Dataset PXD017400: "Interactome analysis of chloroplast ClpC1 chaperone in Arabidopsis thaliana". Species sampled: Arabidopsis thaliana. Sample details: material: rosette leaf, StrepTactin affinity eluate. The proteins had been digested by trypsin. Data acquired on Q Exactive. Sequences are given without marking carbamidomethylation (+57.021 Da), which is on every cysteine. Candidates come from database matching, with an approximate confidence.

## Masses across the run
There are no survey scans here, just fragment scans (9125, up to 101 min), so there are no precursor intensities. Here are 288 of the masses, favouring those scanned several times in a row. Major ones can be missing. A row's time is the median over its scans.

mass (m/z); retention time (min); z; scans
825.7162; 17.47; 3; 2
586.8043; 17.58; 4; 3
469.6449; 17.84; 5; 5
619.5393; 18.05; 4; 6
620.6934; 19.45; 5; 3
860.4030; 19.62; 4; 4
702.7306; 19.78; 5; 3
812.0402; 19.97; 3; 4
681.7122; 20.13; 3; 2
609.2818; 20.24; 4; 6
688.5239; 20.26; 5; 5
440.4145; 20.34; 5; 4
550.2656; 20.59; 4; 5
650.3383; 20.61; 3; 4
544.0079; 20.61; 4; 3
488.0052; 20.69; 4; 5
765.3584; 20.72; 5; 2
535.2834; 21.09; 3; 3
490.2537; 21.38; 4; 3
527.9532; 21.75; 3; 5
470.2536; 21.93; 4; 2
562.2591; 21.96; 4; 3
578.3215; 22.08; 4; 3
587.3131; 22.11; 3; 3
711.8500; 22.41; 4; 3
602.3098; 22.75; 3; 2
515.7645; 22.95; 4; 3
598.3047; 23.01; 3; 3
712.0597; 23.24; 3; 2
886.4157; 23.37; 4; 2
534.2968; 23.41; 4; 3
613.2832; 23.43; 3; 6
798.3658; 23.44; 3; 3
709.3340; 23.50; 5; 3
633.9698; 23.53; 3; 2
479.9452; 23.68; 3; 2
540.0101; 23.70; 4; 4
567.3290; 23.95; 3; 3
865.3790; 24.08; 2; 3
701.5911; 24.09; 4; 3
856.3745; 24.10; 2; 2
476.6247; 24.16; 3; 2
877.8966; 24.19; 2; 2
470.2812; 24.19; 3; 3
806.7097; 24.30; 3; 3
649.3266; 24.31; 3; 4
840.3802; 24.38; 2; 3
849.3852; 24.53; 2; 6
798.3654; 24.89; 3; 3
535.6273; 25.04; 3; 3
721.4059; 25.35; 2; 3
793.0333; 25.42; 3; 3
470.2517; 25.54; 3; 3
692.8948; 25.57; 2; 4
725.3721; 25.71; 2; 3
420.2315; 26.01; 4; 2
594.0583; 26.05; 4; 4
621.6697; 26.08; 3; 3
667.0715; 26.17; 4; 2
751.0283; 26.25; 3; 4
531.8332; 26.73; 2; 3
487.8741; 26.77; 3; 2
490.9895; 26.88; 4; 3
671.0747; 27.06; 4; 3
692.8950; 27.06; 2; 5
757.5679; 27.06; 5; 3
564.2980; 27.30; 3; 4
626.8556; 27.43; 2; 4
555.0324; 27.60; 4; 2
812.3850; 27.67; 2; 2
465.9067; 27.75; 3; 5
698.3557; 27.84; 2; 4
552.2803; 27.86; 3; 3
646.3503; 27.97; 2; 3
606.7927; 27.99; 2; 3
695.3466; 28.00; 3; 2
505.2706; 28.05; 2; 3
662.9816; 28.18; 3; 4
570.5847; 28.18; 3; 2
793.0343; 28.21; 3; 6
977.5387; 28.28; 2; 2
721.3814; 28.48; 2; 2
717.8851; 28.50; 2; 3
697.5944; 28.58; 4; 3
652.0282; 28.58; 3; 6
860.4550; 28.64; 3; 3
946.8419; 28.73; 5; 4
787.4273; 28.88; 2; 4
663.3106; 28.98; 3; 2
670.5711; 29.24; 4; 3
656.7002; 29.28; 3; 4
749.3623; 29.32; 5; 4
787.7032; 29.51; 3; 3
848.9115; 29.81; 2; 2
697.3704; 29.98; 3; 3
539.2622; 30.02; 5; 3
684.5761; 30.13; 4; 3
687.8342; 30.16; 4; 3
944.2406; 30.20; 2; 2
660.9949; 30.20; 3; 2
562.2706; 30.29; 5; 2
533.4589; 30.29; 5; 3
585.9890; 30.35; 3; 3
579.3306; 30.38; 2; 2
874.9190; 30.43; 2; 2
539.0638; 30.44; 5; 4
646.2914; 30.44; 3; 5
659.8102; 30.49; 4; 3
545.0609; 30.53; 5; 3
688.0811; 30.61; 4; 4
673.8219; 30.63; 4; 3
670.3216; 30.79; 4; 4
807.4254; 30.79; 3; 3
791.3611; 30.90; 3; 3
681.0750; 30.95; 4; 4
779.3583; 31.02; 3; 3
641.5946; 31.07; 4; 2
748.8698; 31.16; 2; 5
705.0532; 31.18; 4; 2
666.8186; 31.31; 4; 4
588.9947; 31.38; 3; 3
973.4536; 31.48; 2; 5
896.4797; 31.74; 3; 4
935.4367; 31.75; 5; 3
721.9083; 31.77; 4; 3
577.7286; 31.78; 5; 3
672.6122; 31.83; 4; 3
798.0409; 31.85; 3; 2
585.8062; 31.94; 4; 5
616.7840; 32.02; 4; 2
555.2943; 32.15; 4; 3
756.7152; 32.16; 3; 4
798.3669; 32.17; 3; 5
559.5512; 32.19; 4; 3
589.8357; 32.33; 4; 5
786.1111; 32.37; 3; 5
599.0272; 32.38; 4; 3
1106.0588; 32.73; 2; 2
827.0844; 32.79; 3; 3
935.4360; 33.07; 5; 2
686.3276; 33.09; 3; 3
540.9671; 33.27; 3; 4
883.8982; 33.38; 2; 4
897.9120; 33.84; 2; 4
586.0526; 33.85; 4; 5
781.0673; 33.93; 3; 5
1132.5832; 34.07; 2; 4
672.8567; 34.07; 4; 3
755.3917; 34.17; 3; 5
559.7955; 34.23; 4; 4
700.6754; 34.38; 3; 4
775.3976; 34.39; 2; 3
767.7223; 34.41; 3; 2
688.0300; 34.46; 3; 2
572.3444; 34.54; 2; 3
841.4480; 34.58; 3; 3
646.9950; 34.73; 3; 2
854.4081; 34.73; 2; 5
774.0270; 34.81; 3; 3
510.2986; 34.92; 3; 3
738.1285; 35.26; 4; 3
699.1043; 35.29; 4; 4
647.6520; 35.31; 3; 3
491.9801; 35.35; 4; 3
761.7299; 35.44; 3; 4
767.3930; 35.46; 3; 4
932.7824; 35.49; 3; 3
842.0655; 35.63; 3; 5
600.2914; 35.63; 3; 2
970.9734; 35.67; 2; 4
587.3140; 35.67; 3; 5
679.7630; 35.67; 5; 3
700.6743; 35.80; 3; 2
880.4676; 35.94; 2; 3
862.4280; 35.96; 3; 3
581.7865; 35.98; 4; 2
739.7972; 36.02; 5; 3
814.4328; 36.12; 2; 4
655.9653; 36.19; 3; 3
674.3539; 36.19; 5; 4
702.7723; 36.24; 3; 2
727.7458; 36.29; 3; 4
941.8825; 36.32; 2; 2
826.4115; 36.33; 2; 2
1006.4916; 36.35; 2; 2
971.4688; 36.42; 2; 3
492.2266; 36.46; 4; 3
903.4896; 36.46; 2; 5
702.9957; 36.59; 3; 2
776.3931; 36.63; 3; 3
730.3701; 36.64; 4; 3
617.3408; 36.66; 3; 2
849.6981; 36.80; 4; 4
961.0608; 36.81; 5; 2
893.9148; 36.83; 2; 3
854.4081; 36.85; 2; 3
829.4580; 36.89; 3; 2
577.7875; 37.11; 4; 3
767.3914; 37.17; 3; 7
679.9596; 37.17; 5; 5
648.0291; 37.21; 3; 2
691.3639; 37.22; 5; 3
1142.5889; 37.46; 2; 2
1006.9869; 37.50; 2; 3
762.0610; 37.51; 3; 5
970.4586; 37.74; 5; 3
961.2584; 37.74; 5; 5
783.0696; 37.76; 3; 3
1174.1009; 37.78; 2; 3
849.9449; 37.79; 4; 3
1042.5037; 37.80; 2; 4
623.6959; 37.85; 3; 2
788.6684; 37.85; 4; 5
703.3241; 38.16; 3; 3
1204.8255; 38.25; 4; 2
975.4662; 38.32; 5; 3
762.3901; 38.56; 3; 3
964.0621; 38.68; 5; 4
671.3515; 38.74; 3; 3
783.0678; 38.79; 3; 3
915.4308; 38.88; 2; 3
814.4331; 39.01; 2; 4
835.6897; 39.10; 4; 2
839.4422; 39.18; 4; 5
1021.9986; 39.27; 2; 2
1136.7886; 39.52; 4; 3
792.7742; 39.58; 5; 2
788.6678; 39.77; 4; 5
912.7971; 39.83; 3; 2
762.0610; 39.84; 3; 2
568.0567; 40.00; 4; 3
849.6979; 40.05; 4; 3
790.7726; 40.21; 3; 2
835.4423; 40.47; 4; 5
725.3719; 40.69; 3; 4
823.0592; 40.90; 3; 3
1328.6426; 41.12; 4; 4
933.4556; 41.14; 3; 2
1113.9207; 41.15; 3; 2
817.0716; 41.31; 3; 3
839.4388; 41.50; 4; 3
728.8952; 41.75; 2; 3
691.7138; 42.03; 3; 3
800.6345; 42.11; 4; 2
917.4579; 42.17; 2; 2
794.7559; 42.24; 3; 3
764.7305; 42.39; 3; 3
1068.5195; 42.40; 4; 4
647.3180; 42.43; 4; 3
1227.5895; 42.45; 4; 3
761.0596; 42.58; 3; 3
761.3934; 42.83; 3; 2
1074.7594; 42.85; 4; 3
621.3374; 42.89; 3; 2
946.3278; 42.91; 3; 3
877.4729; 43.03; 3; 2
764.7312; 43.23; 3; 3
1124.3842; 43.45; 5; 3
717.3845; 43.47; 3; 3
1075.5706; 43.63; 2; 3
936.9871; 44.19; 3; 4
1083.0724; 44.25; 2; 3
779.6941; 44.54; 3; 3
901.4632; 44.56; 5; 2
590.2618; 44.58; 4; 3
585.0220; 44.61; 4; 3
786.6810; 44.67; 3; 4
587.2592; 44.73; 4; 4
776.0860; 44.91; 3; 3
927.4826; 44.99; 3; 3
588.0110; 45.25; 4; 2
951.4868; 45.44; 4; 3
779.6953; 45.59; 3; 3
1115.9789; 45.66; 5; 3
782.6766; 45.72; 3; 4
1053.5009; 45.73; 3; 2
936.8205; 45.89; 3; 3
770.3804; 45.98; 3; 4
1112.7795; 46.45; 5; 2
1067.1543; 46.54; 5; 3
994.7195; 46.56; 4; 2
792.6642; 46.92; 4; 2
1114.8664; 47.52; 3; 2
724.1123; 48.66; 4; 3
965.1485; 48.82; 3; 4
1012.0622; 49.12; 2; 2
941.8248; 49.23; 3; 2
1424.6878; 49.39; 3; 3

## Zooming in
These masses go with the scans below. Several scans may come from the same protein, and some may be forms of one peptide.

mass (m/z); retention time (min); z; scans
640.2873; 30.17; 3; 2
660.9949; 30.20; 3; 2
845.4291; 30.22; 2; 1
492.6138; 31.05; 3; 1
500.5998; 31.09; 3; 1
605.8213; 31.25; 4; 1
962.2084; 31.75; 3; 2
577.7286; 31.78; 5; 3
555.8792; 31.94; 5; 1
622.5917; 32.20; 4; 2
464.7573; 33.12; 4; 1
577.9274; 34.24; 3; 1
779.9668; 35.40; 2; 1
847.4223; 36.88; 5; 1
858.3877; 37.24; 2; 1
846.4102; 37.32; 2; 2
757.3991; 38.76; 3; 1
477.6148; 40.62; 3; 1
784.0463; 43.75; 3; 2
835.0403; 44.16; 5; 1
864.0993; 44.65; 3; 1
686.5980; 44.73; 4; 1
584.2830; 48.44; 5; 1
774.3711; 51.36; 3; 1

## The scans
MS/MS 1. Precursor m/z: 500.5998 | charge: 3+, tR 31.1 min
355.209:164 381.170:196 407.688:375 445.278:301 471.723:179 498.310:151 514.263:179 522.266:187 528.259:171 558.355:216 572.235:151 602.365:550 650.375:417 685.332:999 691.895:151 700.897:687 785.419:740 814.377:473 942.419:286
Fragment annotation: 407.688: b6²⁺, 445.278: y4, 471.723: b7²⁺, 522.266: b4, 528.259: b8²⁺, 558.355: y5, 685.332: b5, 814.377: b6, 942.419: b7
ID: IRDLYEQLIANK plus an aluminium ion in place of three protons (+23.958 Da), site not determined (prob. 40%) / none of these (prob. 60%)
Protein: Phosphoribulokinase, chloroplastic (At1g32060, P25697), if the peptide is right

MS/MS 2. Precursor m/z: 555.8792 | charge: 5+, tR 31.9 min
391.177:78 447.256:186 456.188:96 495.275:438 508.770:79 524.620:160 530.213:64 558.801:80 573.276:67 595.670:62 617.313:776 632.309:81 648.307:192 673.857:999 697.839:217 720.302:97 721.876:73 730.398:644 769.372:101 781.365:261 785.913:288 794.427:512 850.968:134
Fragment annotation: 456.188: b8-NH3²⁺, 495.275: y9²⁺, 617.313: y11²⁺, 673.857: y12²⁺, 720.302: int. PDVFNM[Oxidation], 730.398: y13²⁺, 781.365: b7, 785.913: y14-NH3²⁺, 794.427: y14²⁺, 850.968: y15²⁺
ID: AHPDVFNM[Oxidation]M[Oxidation]LQILEDGRLTDSKGR (prob. 90%)
Protein: Chaperone protein ClpC1, chloroplastic (CLPC1, Q9FI56) (or a close relative)

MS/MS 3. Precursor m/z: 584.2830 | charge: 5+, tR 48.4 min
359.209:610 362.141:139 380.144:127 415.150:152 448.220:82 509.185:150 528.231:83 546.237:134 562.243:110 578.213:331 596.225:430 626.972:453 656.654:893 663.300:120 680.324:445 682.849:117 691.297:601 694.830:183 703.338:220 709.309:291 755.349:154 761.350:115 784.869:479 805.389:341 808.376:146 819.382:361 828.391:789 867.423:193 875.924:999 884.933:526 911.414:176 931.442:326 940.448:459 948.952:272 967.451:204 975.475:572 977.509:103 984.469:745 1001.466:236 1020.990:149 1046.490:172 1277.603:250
Fragment annotation: 362.141: b3-H2O, 380.144: b3, 509.185: b4, 578.213: b5-H2O, 596.225: b5, 656.654: y16³⁺, 680.324: y17³⁺, 691.297: b6-H2O, 694.830: y11-NH3²⁺, 703.338: y11²⁺, 709.309: b6, 784.869: y12²⁺, 808.376: b7, 819.382: y13-H2O²⁺, 828.391: y13²⁺, 875.924: y14-H2O²⁺, 884.933: y14²⁺, 940.448: y15-NH3²⁺, 948.952: y15²⁺, 975.475: y16-H2O²⁺, 984.469: y16²⁺, 1001.466: y8, 1046.490: y18-H2O²⁺, 1277.603: y10
ID: YTDESLVAAAQLSYQYISDRFLPDK + an aluminium ion in place of three protons (+23.958 Da) (site open) (prob. 90%)
Protein: Chaperone protein ClpC1, chloroplastic (CLPC1, Q9FI56)

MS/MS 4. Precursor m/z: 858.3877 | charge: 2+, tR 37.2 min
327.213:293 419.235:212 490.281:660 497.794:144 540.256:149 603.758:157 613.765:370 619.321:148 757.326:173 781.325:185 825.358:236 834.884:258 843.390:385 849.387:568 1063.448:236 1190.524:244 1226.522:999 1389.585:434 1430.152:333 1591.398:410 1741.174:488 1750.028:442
Fragment annotation: 419.235: y3, 490.281: y4, 613.765: y10²⁺, 619.321: y5, 757.326: y13-H2O²⁺, 849.387: prec-H2O²⁺, 1063.448: y9, 1226.522: y10, 1389.585: y11
ID: ALAAYYFGSEEAMIR and an aluminium ion in place of three protons (+23.958 Da), position not fixed by the fragments (prob. 40%) / none of these (prob. 60%)
Protein: Chaperone protein ClpC1, chloroplastic (CLPC1, Q9FI56) (or a close relative), if the peptide is right

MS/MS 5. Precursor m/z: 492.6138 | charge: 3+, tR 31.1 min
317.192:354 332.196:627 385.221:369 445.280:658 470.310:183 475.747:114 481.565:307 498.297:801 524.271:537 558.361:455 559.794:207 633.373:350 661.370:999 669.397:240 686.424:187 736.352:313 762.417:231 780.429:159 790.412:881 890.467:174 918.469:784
Fragment annotation: 332.196: y3, 385.221: b3, 445.280: y4, 470.310: a4, 498.297: b4, 558.361: y5, 633.373: a5, 661.370: b5, 669.397: y6-NH3, 686.424: y6, 762.417: a6, 790.412: b6, 918.469: b7
ID: IRDLYEQLIANK (prob. 99%)
Protein: Phosphoribulokinase, chloroplastic (At1g32060, P25697)

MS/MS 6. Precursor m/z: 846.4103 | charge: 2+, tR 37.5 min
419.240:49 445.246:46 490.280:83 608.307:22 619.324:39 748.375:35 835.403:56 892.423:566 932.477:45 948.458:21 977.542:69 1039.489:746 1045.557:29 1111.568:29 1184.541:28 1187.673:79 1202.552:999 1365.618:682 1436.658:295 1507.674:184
Fragment annotation: 419.240: y3, 490.280: y4, 619.324: y5, 748.375: y6, 835.403: y7, 892.423: y8, 1039.489: y9, 1184.541: b11-H2O, 1202.552: b11, 1365.618: y11, 1436.658: y12, 1507.674: y13
ID: ALAAYYFGSEEAMIR (prob. 99%)
Protein: Chaperone protein ClpC1, chloroplastic (CLPC1, Q9FI56) (or a close relative)

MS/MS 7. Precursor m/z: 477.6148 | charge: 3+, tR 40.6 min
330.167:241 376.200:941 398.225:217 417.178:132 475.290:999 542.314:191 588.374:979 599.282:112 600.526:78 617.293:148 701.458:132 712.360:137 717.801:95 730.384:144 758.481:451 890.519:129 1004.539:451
Fragment annotation: 330.167: int. TLD, 417.178: int. LDMG, 475.290: y5, 588.374: y6, 701.458: y7, 730.384: b7, 758.481: y8
ID: VITLDMGLLVAGTK (prob. 90%)
Protein: Chaperone protein ClpC1, chloroplastic (CLPC1, Q9FI56) (or a close relative)

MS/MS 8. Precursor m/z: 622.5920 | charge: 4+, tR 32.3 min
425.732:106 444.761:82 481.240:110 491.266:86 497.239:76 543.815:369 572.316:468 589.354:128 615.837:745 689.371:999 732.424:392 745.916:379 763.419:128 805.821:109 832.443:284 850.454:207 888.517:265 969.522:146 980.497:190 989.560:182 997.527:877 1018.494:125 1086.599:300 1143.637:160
Fragment annotation: 425.732: b8²⁺, 444.761: y9²⁺, 543.815: y11²⁺, 572.316: y12²⁺, 615.837: y13²⁺, 689.371: y14²⁺, 732.424: y7, 745.916: y15²⁺, 763.419: b7, 832.443: b8-H2O, 850.454: b8, 888.517: y9, 969.522: a9, 980.497: b9-NH3, 989.560: y10, 997.527: b9, 1143.637: y12
ID: NPNRPIASFIFSGPTGVGKSELAK (prob. 90%)
Protein: Chaperone protein ClpC1, chloroplastic (CLPC1, Q9FI56) (or a close relative)

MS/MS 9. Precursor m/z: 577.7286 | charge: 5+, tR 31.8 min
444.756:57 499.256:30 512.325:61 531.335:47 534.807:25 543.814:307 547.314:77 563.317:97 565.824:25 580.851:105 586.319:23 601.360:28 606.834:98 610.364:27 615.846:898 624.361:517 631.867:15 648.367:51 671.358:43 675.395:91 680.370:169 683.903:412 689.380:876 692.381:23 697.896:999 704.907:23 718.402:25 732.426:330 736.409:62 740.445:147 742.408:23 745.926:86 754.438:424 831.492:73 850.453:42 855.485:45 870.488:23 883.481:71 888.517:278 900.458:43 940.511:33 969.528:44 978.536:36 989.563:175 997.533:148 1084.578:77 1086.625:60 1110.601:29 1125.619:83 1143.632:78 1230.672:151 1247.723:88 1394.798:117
Relative to scan 8, this peptide measures about 397.27 Da heavier. The peaks in common include that scan's y9, y9²⁺, y10, y11²⁺, y12, y13²⁺, y14²⁺ and y15²⁺. Moved by the same mass, divided by the ion's charge: that scan's b8 to 1247.723 (b12 here), b8²⁺ to 624.361 (b12²⁺ here), b9 to 1394.798 (b13 here).
Fragment annotation: 444.756: y9²⁺, 512.325: b5, 534.807: y11-H2O²⁺, 543.814: y11²⁺, 547.314: y5, 563.317: y12-H2O²⁺, 580.851: b11²⁺, 606.834: y13-H2O²⁺, 615.846: y13²⁺, 624.361: b12²⁺, 675.395: y6, 680.370: y14-H2O²⁺, 689.380: y14²⁺, 697.896: b13²⁺, 718.402: b21³⁺, 732.426: y7, 745.926: y15²⁺, 754.438: b14²⁺, 831.492: y8, 870.488: y9-H2O, 888.517: y9, 989.563: y10, 1086.625: y11, 1125.619: y12-H2O, 1143.632: y12, 1230.672: y13, 1247.723: b12, 1394.798: b13
ID: VGLKNPNRPIASFIFSGPTGVGKSELAK (prob. 99%)
Protein: Chaperone protein ClpC1, chloroplastic (CLPC1, Q9FI56) (or a close relative)

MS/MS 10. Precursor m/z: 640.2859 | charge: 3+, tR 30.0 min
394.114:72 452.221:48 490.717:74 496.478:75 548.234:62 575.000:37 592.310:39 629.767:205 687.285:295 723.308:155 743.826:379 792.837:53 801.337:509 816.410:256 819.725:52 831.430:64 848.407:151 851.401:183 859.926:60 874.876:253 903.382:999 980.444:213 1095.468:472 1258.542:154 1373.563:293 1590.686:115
Fragment annotation: 452.221: y3, 490.717: y8²⁺, 548.234: y9²⁺, 629.767: y10²⁺, 687.285: y11²⁺, 723.308: y6, 743.826: y12²⁺, 792.837: y13-NH3²⁺, 801.337: y13²⁺, 851.401: y7, 874.876: y14²⁺, 903.382: y15²⁺, 980.444: y8, 1095.468: y9, 1258.542: y10, 1373.563: y11
ID: IGFDLDYDEKD[Dehydrated]SSYNR (prob. 60%) / IGFDLDYDEKDS[Dehydrated]SYNR (prob. 15%) / IGFDLDYDEKDSS[Dehydrated]YNR (prob. 15%)
Protein: Chaperone protein ClpC1, chloroplastic (CLPC1, Q9FI56)

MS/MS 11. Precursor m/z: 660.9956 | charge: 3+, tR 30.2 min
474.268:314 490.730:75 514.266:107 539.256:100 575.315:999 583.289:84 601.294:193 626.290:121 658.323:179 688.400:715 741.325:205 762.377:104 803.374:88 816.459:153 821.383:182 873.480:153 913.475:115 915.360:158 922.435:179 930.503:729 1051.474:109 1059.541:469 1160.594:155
Fragment annotation: 474.268: y4, 514.266: int. PPGYV, 575.315: y5, 583.289: b6-H2O, 601.294: b6, 658.323: b7, 688.400: y6, 803.374: b8-H2O, 816.459: y7, 821.383: b8, 873.480: y8, 913.475: y9-NH3, 922.435: b9, 930.503: y9, 1051.474: b10, 1059.541: y10, 1160.594: y11
ID: SPPGYVGYTEGGQLTEAVR (prob. 99%)
Protein: Chaperone protein ClpC1, chloroplastic (CLPC1, Q9FI56) (or a close relative)

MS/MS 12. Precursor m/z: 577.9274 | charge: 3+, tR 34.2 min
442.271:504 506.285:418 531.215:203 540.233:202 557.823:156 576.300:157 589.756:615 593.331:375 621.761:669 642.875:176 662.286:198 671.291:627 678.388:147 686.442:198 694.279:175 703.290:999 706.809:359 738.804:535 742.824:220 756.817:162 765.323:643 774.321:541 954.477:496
Fragment annotation: 506.285: y4, 531.215: y9-H2O²⁺, 540.233: y9²⁺, 589.756: y10-CH4SO²⁺, 621.761: y10²⁺, 671.291: y11-CH4SO²⁺, 694.279: y11-H2O²⁺, 703.290: y11²⁺, 706.809: y12-CH4SO²⁺, 738.804: y12²⁺, 765.323: y13-H2O²⁺, 774.321: y13²⁺
ID: ALAAYYFGSEEAM[Oxidation]IR and an aluminium ion in place of three protons (+23.958 Da), position not fixed by the fragments (prob. 40%) / none of these (prob. 60%)
Protein: Chaperone protein ClpC1, chloroplastic (CLPC1, Q9FI56) (or a close relative), if the peptide is right

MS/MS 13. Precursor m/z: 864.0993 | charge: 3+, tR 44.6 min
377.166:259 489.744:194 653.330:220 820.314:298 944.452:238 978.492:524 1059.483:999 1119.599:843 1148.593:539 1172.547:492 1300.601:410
Fragment annotation: 489.744: b8²⁺, 653.330: y5, 944.452: y7, 978.492: b8, 1059.483: y8, 1148.593: b10, 1172.547: y9, 1300.601: y10
ID: LRYTDESLVAAAQLS[Formyl]YQYISDR (prob. 40%) / none of these (prob. 60%)
Protein: Chaperone protein ClpC1, chloroplastic (CLPC1, Q9FI56), if the peptide is right

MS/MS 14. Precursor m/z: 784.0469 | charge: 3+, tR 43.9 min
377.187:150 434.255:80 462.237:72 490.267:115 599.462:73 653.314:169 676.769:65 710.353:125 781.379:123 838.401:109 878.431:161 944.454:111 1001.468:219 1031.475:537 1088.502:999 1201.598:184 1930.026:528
Fragment annotation: no assignments
ID: unknown

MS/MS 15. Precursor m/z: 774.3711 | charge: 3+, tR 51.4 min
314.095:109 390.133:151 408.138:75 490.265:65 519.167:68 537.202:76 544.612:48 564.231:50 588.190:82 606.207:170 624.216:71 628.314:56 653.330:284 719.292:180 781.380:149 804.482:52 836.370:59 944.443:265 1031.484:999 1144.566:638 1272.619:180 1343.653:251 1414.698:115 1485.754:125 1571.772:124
Fragment annotation: 390.133: b3-H2O, 408.138: b3, 490.265: y4, 519.167: b4-H2O, 606.207: b5-H2O, 624.216: b5, 653.330: y5, 719.292: b6-H2O, 781.380: y6, 836.370: b7, 944.443: y7, 1031.484: y8, 1144.566: y9, 1272.619: y10, 1343.653: y11, 1414.698: y12, 1485.754: y13
ID: [Formyl]-YTDESLVAAAQLSYQYISDR (prob. 50%) / YT[Formyl]DESLVAAAQLSYQYISDR (prob. 30%) / none of these (prob. 20%)
Protein: Chaperone protein ClpC1, chloroplastic (CLPC1, Q9FI56), if the peptide is right

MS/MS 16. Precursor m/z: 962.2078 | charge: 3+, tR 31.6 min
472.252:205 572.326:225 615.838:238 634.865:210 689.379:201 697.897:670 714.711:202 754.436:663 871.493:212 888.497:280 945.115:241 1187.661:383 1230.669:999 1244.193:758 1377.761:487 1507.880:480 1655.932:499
The same neutral mass as scan 9, in a different charge state and at about the same time. The peaks in common include scan 9's b13²⁺, b14²⁺, y13, y13²⁺ and y14²⁺.
Fragment annotation: 572.326: y12²⁺, 615.838: y13²⁺, 689.379: y14²⁺, 697.897: b13²⁺, 754.436: b14²⁺, 871.493: b16²⁺, 1230.669: y13, 1244.193: y24²⁺, 1377.761: y14, 1507.880: b14
ID: VGLKNPNRPIASFIFSGPTGVGKSELAK (prob. 60%) / none of these (prob. 40%)
Protein: Chaperone protein ClpC1, chloroplastic (CLPC1, Q9FI56) (or a close relative), if the peptide is right

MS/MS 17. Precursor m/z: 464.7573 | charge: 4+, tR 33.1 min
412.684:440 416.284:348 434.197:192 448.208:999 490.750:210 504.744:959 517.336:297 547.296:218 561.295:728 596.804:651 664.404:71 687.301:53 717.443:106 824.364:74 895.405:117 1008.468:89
Fragment annotation: 412.684: b7²⁺, 416.284: y4, 448.208: b8²⁺, 504.744: b9²⁺, 517.336: y5, 561.295: b10²⁺, 596.804: b11²⁺, 664.404: y6, 687.301: b6, 717.443: y7-H2O, 824.364: b7, 895.405: b8, 1008.468: b9
ID: DGQTREHALLAFTLGVK (prob. 99%)
Protein: Elongation factor 1-alpha 1 (A1, P0DH99)

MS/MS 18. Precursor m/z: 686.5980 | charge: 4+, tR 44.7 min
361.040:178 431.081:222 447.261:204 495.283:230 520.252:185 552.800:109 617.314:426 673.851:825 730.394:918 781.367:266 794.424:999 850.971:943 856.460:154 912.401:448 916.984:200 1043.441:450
Compared with scan 2, the neutral mass is about 32.00 Da lighter. Recurring here: that scan's b7, y9²⁺, y11²⁺, y12²⁺, y13²⁺, y14²⁺ and y15²⁺.
Fragment annotation: 447.261: y4, 495.283: y9²⁺, 520.252: b5, 552.800: y10²⁺, 617.314: y11²⁺, 673.851: y12²⁺, 730.394: y13²⁺, 781.367: b7, 794.424: y14²⁺, 850.971: y15²⁺, 912.401: b8, 1043.441: b9
ID: AHPDVFNMMLQILEDGRLTDSKGR (prob. 90%)
Protein: Chaperone protein ClpC1, chloroplastic (CLPC1, Q9FI56) (or a close relative)

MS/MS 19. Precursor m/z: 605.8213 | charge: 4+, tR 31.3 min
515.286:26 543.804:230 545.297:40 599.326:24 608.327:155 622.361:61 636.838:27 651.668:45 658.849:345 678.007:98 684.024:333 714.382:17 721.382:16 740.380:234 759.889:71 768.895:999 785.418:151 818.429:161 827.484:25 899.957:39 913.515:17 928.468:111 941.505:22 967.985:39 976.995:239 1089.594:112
Fragment annotation: 515.286: y9²⁺, 543.804: y10²⁺, 599.326: y11-H2O²⁺, 608.327: y11²⁺, 622.361: b7, 651.668: y18³⁺, 658.849: y12²⁺, 684.024: y19³⁺, 714.382: y6-NH3, 740.380: y13²⁺, 759.889: y14-H2O²⁺, 768.895: y14²⁺, 785.418: b8, 818.429: y15²⁺, 827.484: y7-NH3, 899.957: y16²⁺, 913.515: a10, 928.468: y17²⁺, 941.505: b10, 967.985: y18-H2O²⁺, 976.995: y18²⁺
ID: LIGSPPGYVGYTEGGQLTEAVRR (prob. 99%)
Protein: Chaperone protein ClpC1, chloroplastic (CLPC1, Q9FI56) (or a close relative)

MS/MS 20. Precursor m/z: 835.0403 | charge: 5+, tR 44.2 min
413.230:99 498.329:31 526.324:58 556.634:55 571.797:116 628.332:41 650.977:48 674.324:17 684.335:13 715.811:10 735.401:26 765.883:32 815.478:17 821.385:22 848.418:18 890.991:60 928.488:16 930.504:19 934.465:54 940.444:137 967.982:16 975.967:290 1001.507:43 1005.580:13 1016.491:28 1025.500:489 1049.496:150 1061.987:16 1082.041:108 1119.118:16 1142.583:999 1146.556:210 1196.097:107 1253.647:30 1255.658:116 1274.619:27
Fragment annotation: 526.324: int. PTTLI, 556.634: y15³⁺, 571.797: y10²⁺, 628.332: y11²⁺, 650.977: b17³⁺, 674.324: b6, 735.401: y13²⁺, 765.883: b13²⁺, 815.478: y7, 821.385: b7, 890.991: y16²⁺, 930.504: y8, 934.465: b8, 940.444: b16²⁺, 975.967: b17²⁺, 1016.491: b18-H2O²⁺, 1025.500: b18²⁺, 1049.496: b9, 1082.041: b19²⁺, 1142.583: y10, 1146.556: b10, 1196.097: b21²⁺, 1255.658: y11, 1274.619: b11
ID: KPDFDAFIDPQKQYADAVIEVLPTTLIPDDNEGKVLR (prob. 99%)
Protein: Phosphoribulokinase, chloroplastic (At1g32060, P25697)

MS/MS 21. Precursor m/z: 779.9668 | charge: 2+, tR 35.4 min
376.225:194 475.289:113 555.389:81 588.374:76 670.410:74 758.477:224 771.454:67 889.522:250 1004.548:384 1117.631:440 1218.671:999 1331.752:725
Compared with scan 7, the neutral mass is about 128.10 Da heavier. The peaks in common include scan 7's y5, y6 and y8.
Fragment annotation: 376.225: y4, 475.289: y5, 555.389: b5, 588.374: y6, 670.410: b6, 758.477: y8, 771.454: prec-NH3²⁺, 889.522: y9, 1004.548: y10, 1117.631: y11, 1218.671: y12, 1331.752: y13
ID: KVITLDMGLLVAGTK (prob. 99%)
Protein: Chaperone protein ClpC1, chloroplastic (CLPC1, Q9FI56)

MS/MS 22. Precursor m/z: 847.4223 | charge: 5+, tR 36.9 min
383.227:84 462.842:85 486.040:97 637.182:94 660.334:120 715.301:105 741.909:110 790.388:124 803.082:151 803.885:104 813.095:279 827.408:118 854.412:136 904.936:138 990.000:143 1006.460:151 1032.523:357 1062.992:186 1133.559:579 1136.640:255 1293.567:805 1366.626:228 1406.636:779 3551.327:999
Fragment annotation: 383.227: b4-H2O, 741.909: b16²⁺, 790.388: y6, 803.885: y13²⁺, 854.412: y14²⁺, 904.936: y15²⁺, 990.000: b21-H2O²⁺, 1293.567: y10, 1406.636: y11
ID: LTSVFGGAAKPPKGGNPDSNTLISDTTTVICLDDYHSLDR (prob. 60%) / none of these (prob. 40%)
Protein: Phosphoribulokinase, chloroplastic (At1g32060, P25697), if the peptide is right

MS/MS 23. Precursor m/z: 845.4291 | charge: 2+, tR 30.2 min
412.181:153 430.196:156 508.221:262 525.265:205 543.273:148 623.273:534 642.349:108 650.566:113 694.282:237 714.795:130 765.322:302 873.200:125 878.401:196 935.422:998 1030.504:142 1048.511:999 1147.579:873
Fragment annotation: 412.181: b4-H2O, 430.196: b4, 508.221: y5, 525.265: b5-H2O, 543.273: b5, 642.349: b6, 694.282: y7, 765.322: y8, 878.401: y9, 935.422: y10, 1030.504: y11-H2O, 1048.511: y11, 1147.579: y12
ID: AQETIVIGLAADSGCGK (prob. 99%)
Protein: Phosphoribulokinase, chloroplastic (At1g32060, P25697)

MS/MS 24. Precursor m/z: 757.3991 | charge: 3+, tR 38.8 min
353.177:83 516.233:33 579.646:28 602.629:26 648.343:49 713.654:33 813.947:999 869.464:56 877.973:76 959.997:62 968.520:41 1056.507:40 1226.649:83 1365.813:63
Fragment annotation: 353.177: b3, 648.343: y5, 813.947: y14²⁺, 869.464: y15-NH3²⁺, 877.973: y15²⁺, 1226.649: y11
ID: [Gln->pyro-Glu]-QQLYQPFRPPSSPIPTQFR (prob. 90%)
Protein: Rubisco accumulation factor 1.2, chloroplastic (RAF1.2, Q9SR19)

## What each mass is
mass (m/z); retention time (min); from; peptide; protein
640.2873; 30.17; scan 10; IGFDLDYDEKD[Dehydrated]SSYNR (site uncertain); CLPC1
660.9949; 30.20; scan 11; SPPGYVGYTEGGQLTEAVR; CLPC1 (or a close relative)
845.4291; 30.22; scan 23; AQETIVIGLAADSGCGK; At1g32060
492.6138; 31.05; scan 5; IRDLYEQLIANK; At1g32060
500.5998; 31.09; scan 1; IRDLYEQLIANK with an aluminium ion in place of three protons (+23.958 Da) (unlocalised) (only a guess); At1g32060, if the peptide is right
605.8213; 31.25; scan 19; LIGSPPGYVGYTEGGQLTEAVRR; CLPC1 (or a close relative)
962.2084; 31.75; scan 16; VGLKNPNRPIASFIFSGPTGVGKSELAK (uncertain); CLPC1 (or a close relative), if the peptide is right
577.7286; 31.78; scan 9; VGLKNPNRPIASFIFSGPTGVGKSELAK; CLPC1 (or a close relative)
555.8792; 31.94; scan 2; AHPDVFNM[Oxidation]M[Oxidation]LQILEDGRLTDSKGR; CLPC1 (or a close relative)
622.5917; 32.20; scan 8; NPNRPIASFIFSGPTGVGKSELAK; CLPC1 (or a close relative)
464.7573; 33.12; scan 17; DGQTREHALLAFTLGVK; A1
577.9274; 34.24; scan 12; ALAAYYFGSEEAM[Oxidation]IR and an aluminium ion in place of three protons (+23.958 Da), position not fixed by the fragments (only a guess); CLPC1 (or a close relative), if the peptide is right
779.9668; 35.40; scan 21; KVITLDMGLLVAGTK; CLPC1
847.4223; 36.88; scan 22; LTSVFGGAAKPPKGGNPDSNTLISDTTTVICLDDYHSLDR (uncertain); At1g32060, if the peptide is right
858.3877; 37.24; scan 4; ALAAYYFGSEEAMIR + an aluminium ion in place of three protons (+23.958 Da) (site open) (only a guess); CLPC1 (or a close relative), if the peptide is right
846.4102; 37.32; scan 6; ALAAYYFGSEEAMIR; CLPC1 (or a close relative)
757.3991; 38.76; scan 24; [Gln->pyro-Glu]-QQLYQPFRPPSSPIPTQFR; RAF1.2
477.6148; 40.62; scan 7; VITLDMGLLVAGTK; CLPC1 (or a close relative)
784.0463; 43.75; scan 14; unlabelled; -
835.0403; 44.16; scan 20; KPDFDAFIDPQKQYADAVIEVLPTTLIPDDNEGKVLR; At1g32060
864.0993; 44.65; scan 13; LRYTDESLVAAAQLS[Formyl]YQYISDR (only a guess); CLPC1, if the peptide is right
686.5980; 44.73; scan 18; AHPDVFNMMLQILEDGRLTDSKGR; CLPC1 (or a close relative)
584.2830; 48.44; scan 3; YTDESLVAAAQLSYQYISDRFLPDK with an aluminium ion in place of three protons (+23.958 Da); the site is not settled; CLPC1
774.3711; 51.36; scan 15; [Formyl]-YTDESLVAAAQLSYQYISDR (uncertain); CLPC1, if the peptide is right

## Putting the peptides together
- Scans 2, 3, 6, 7, 8, 9, 10, 11, 18, 19 and 21: 10 peptides of Chaperone protein ClpC1, chloroplastic (CLPC1, Q9FI56). These scans cover residues 332-346, 460-484, 629-671, 686-708, 722-745 and 772-787 of its 929 residues. 7 of the peptides could also come from a close relative. Scans 4, 12, 13, 15 and 16 may belong here too.
- Scans 5, 20 and 23: 3 peptides of Phosphoribulokinase, chloroplastic (At1g32060, P25697). These scans cover residues 47-63, 224-260 and 375-386 of its 395 residues. Scans 1 and 22 may belong here too.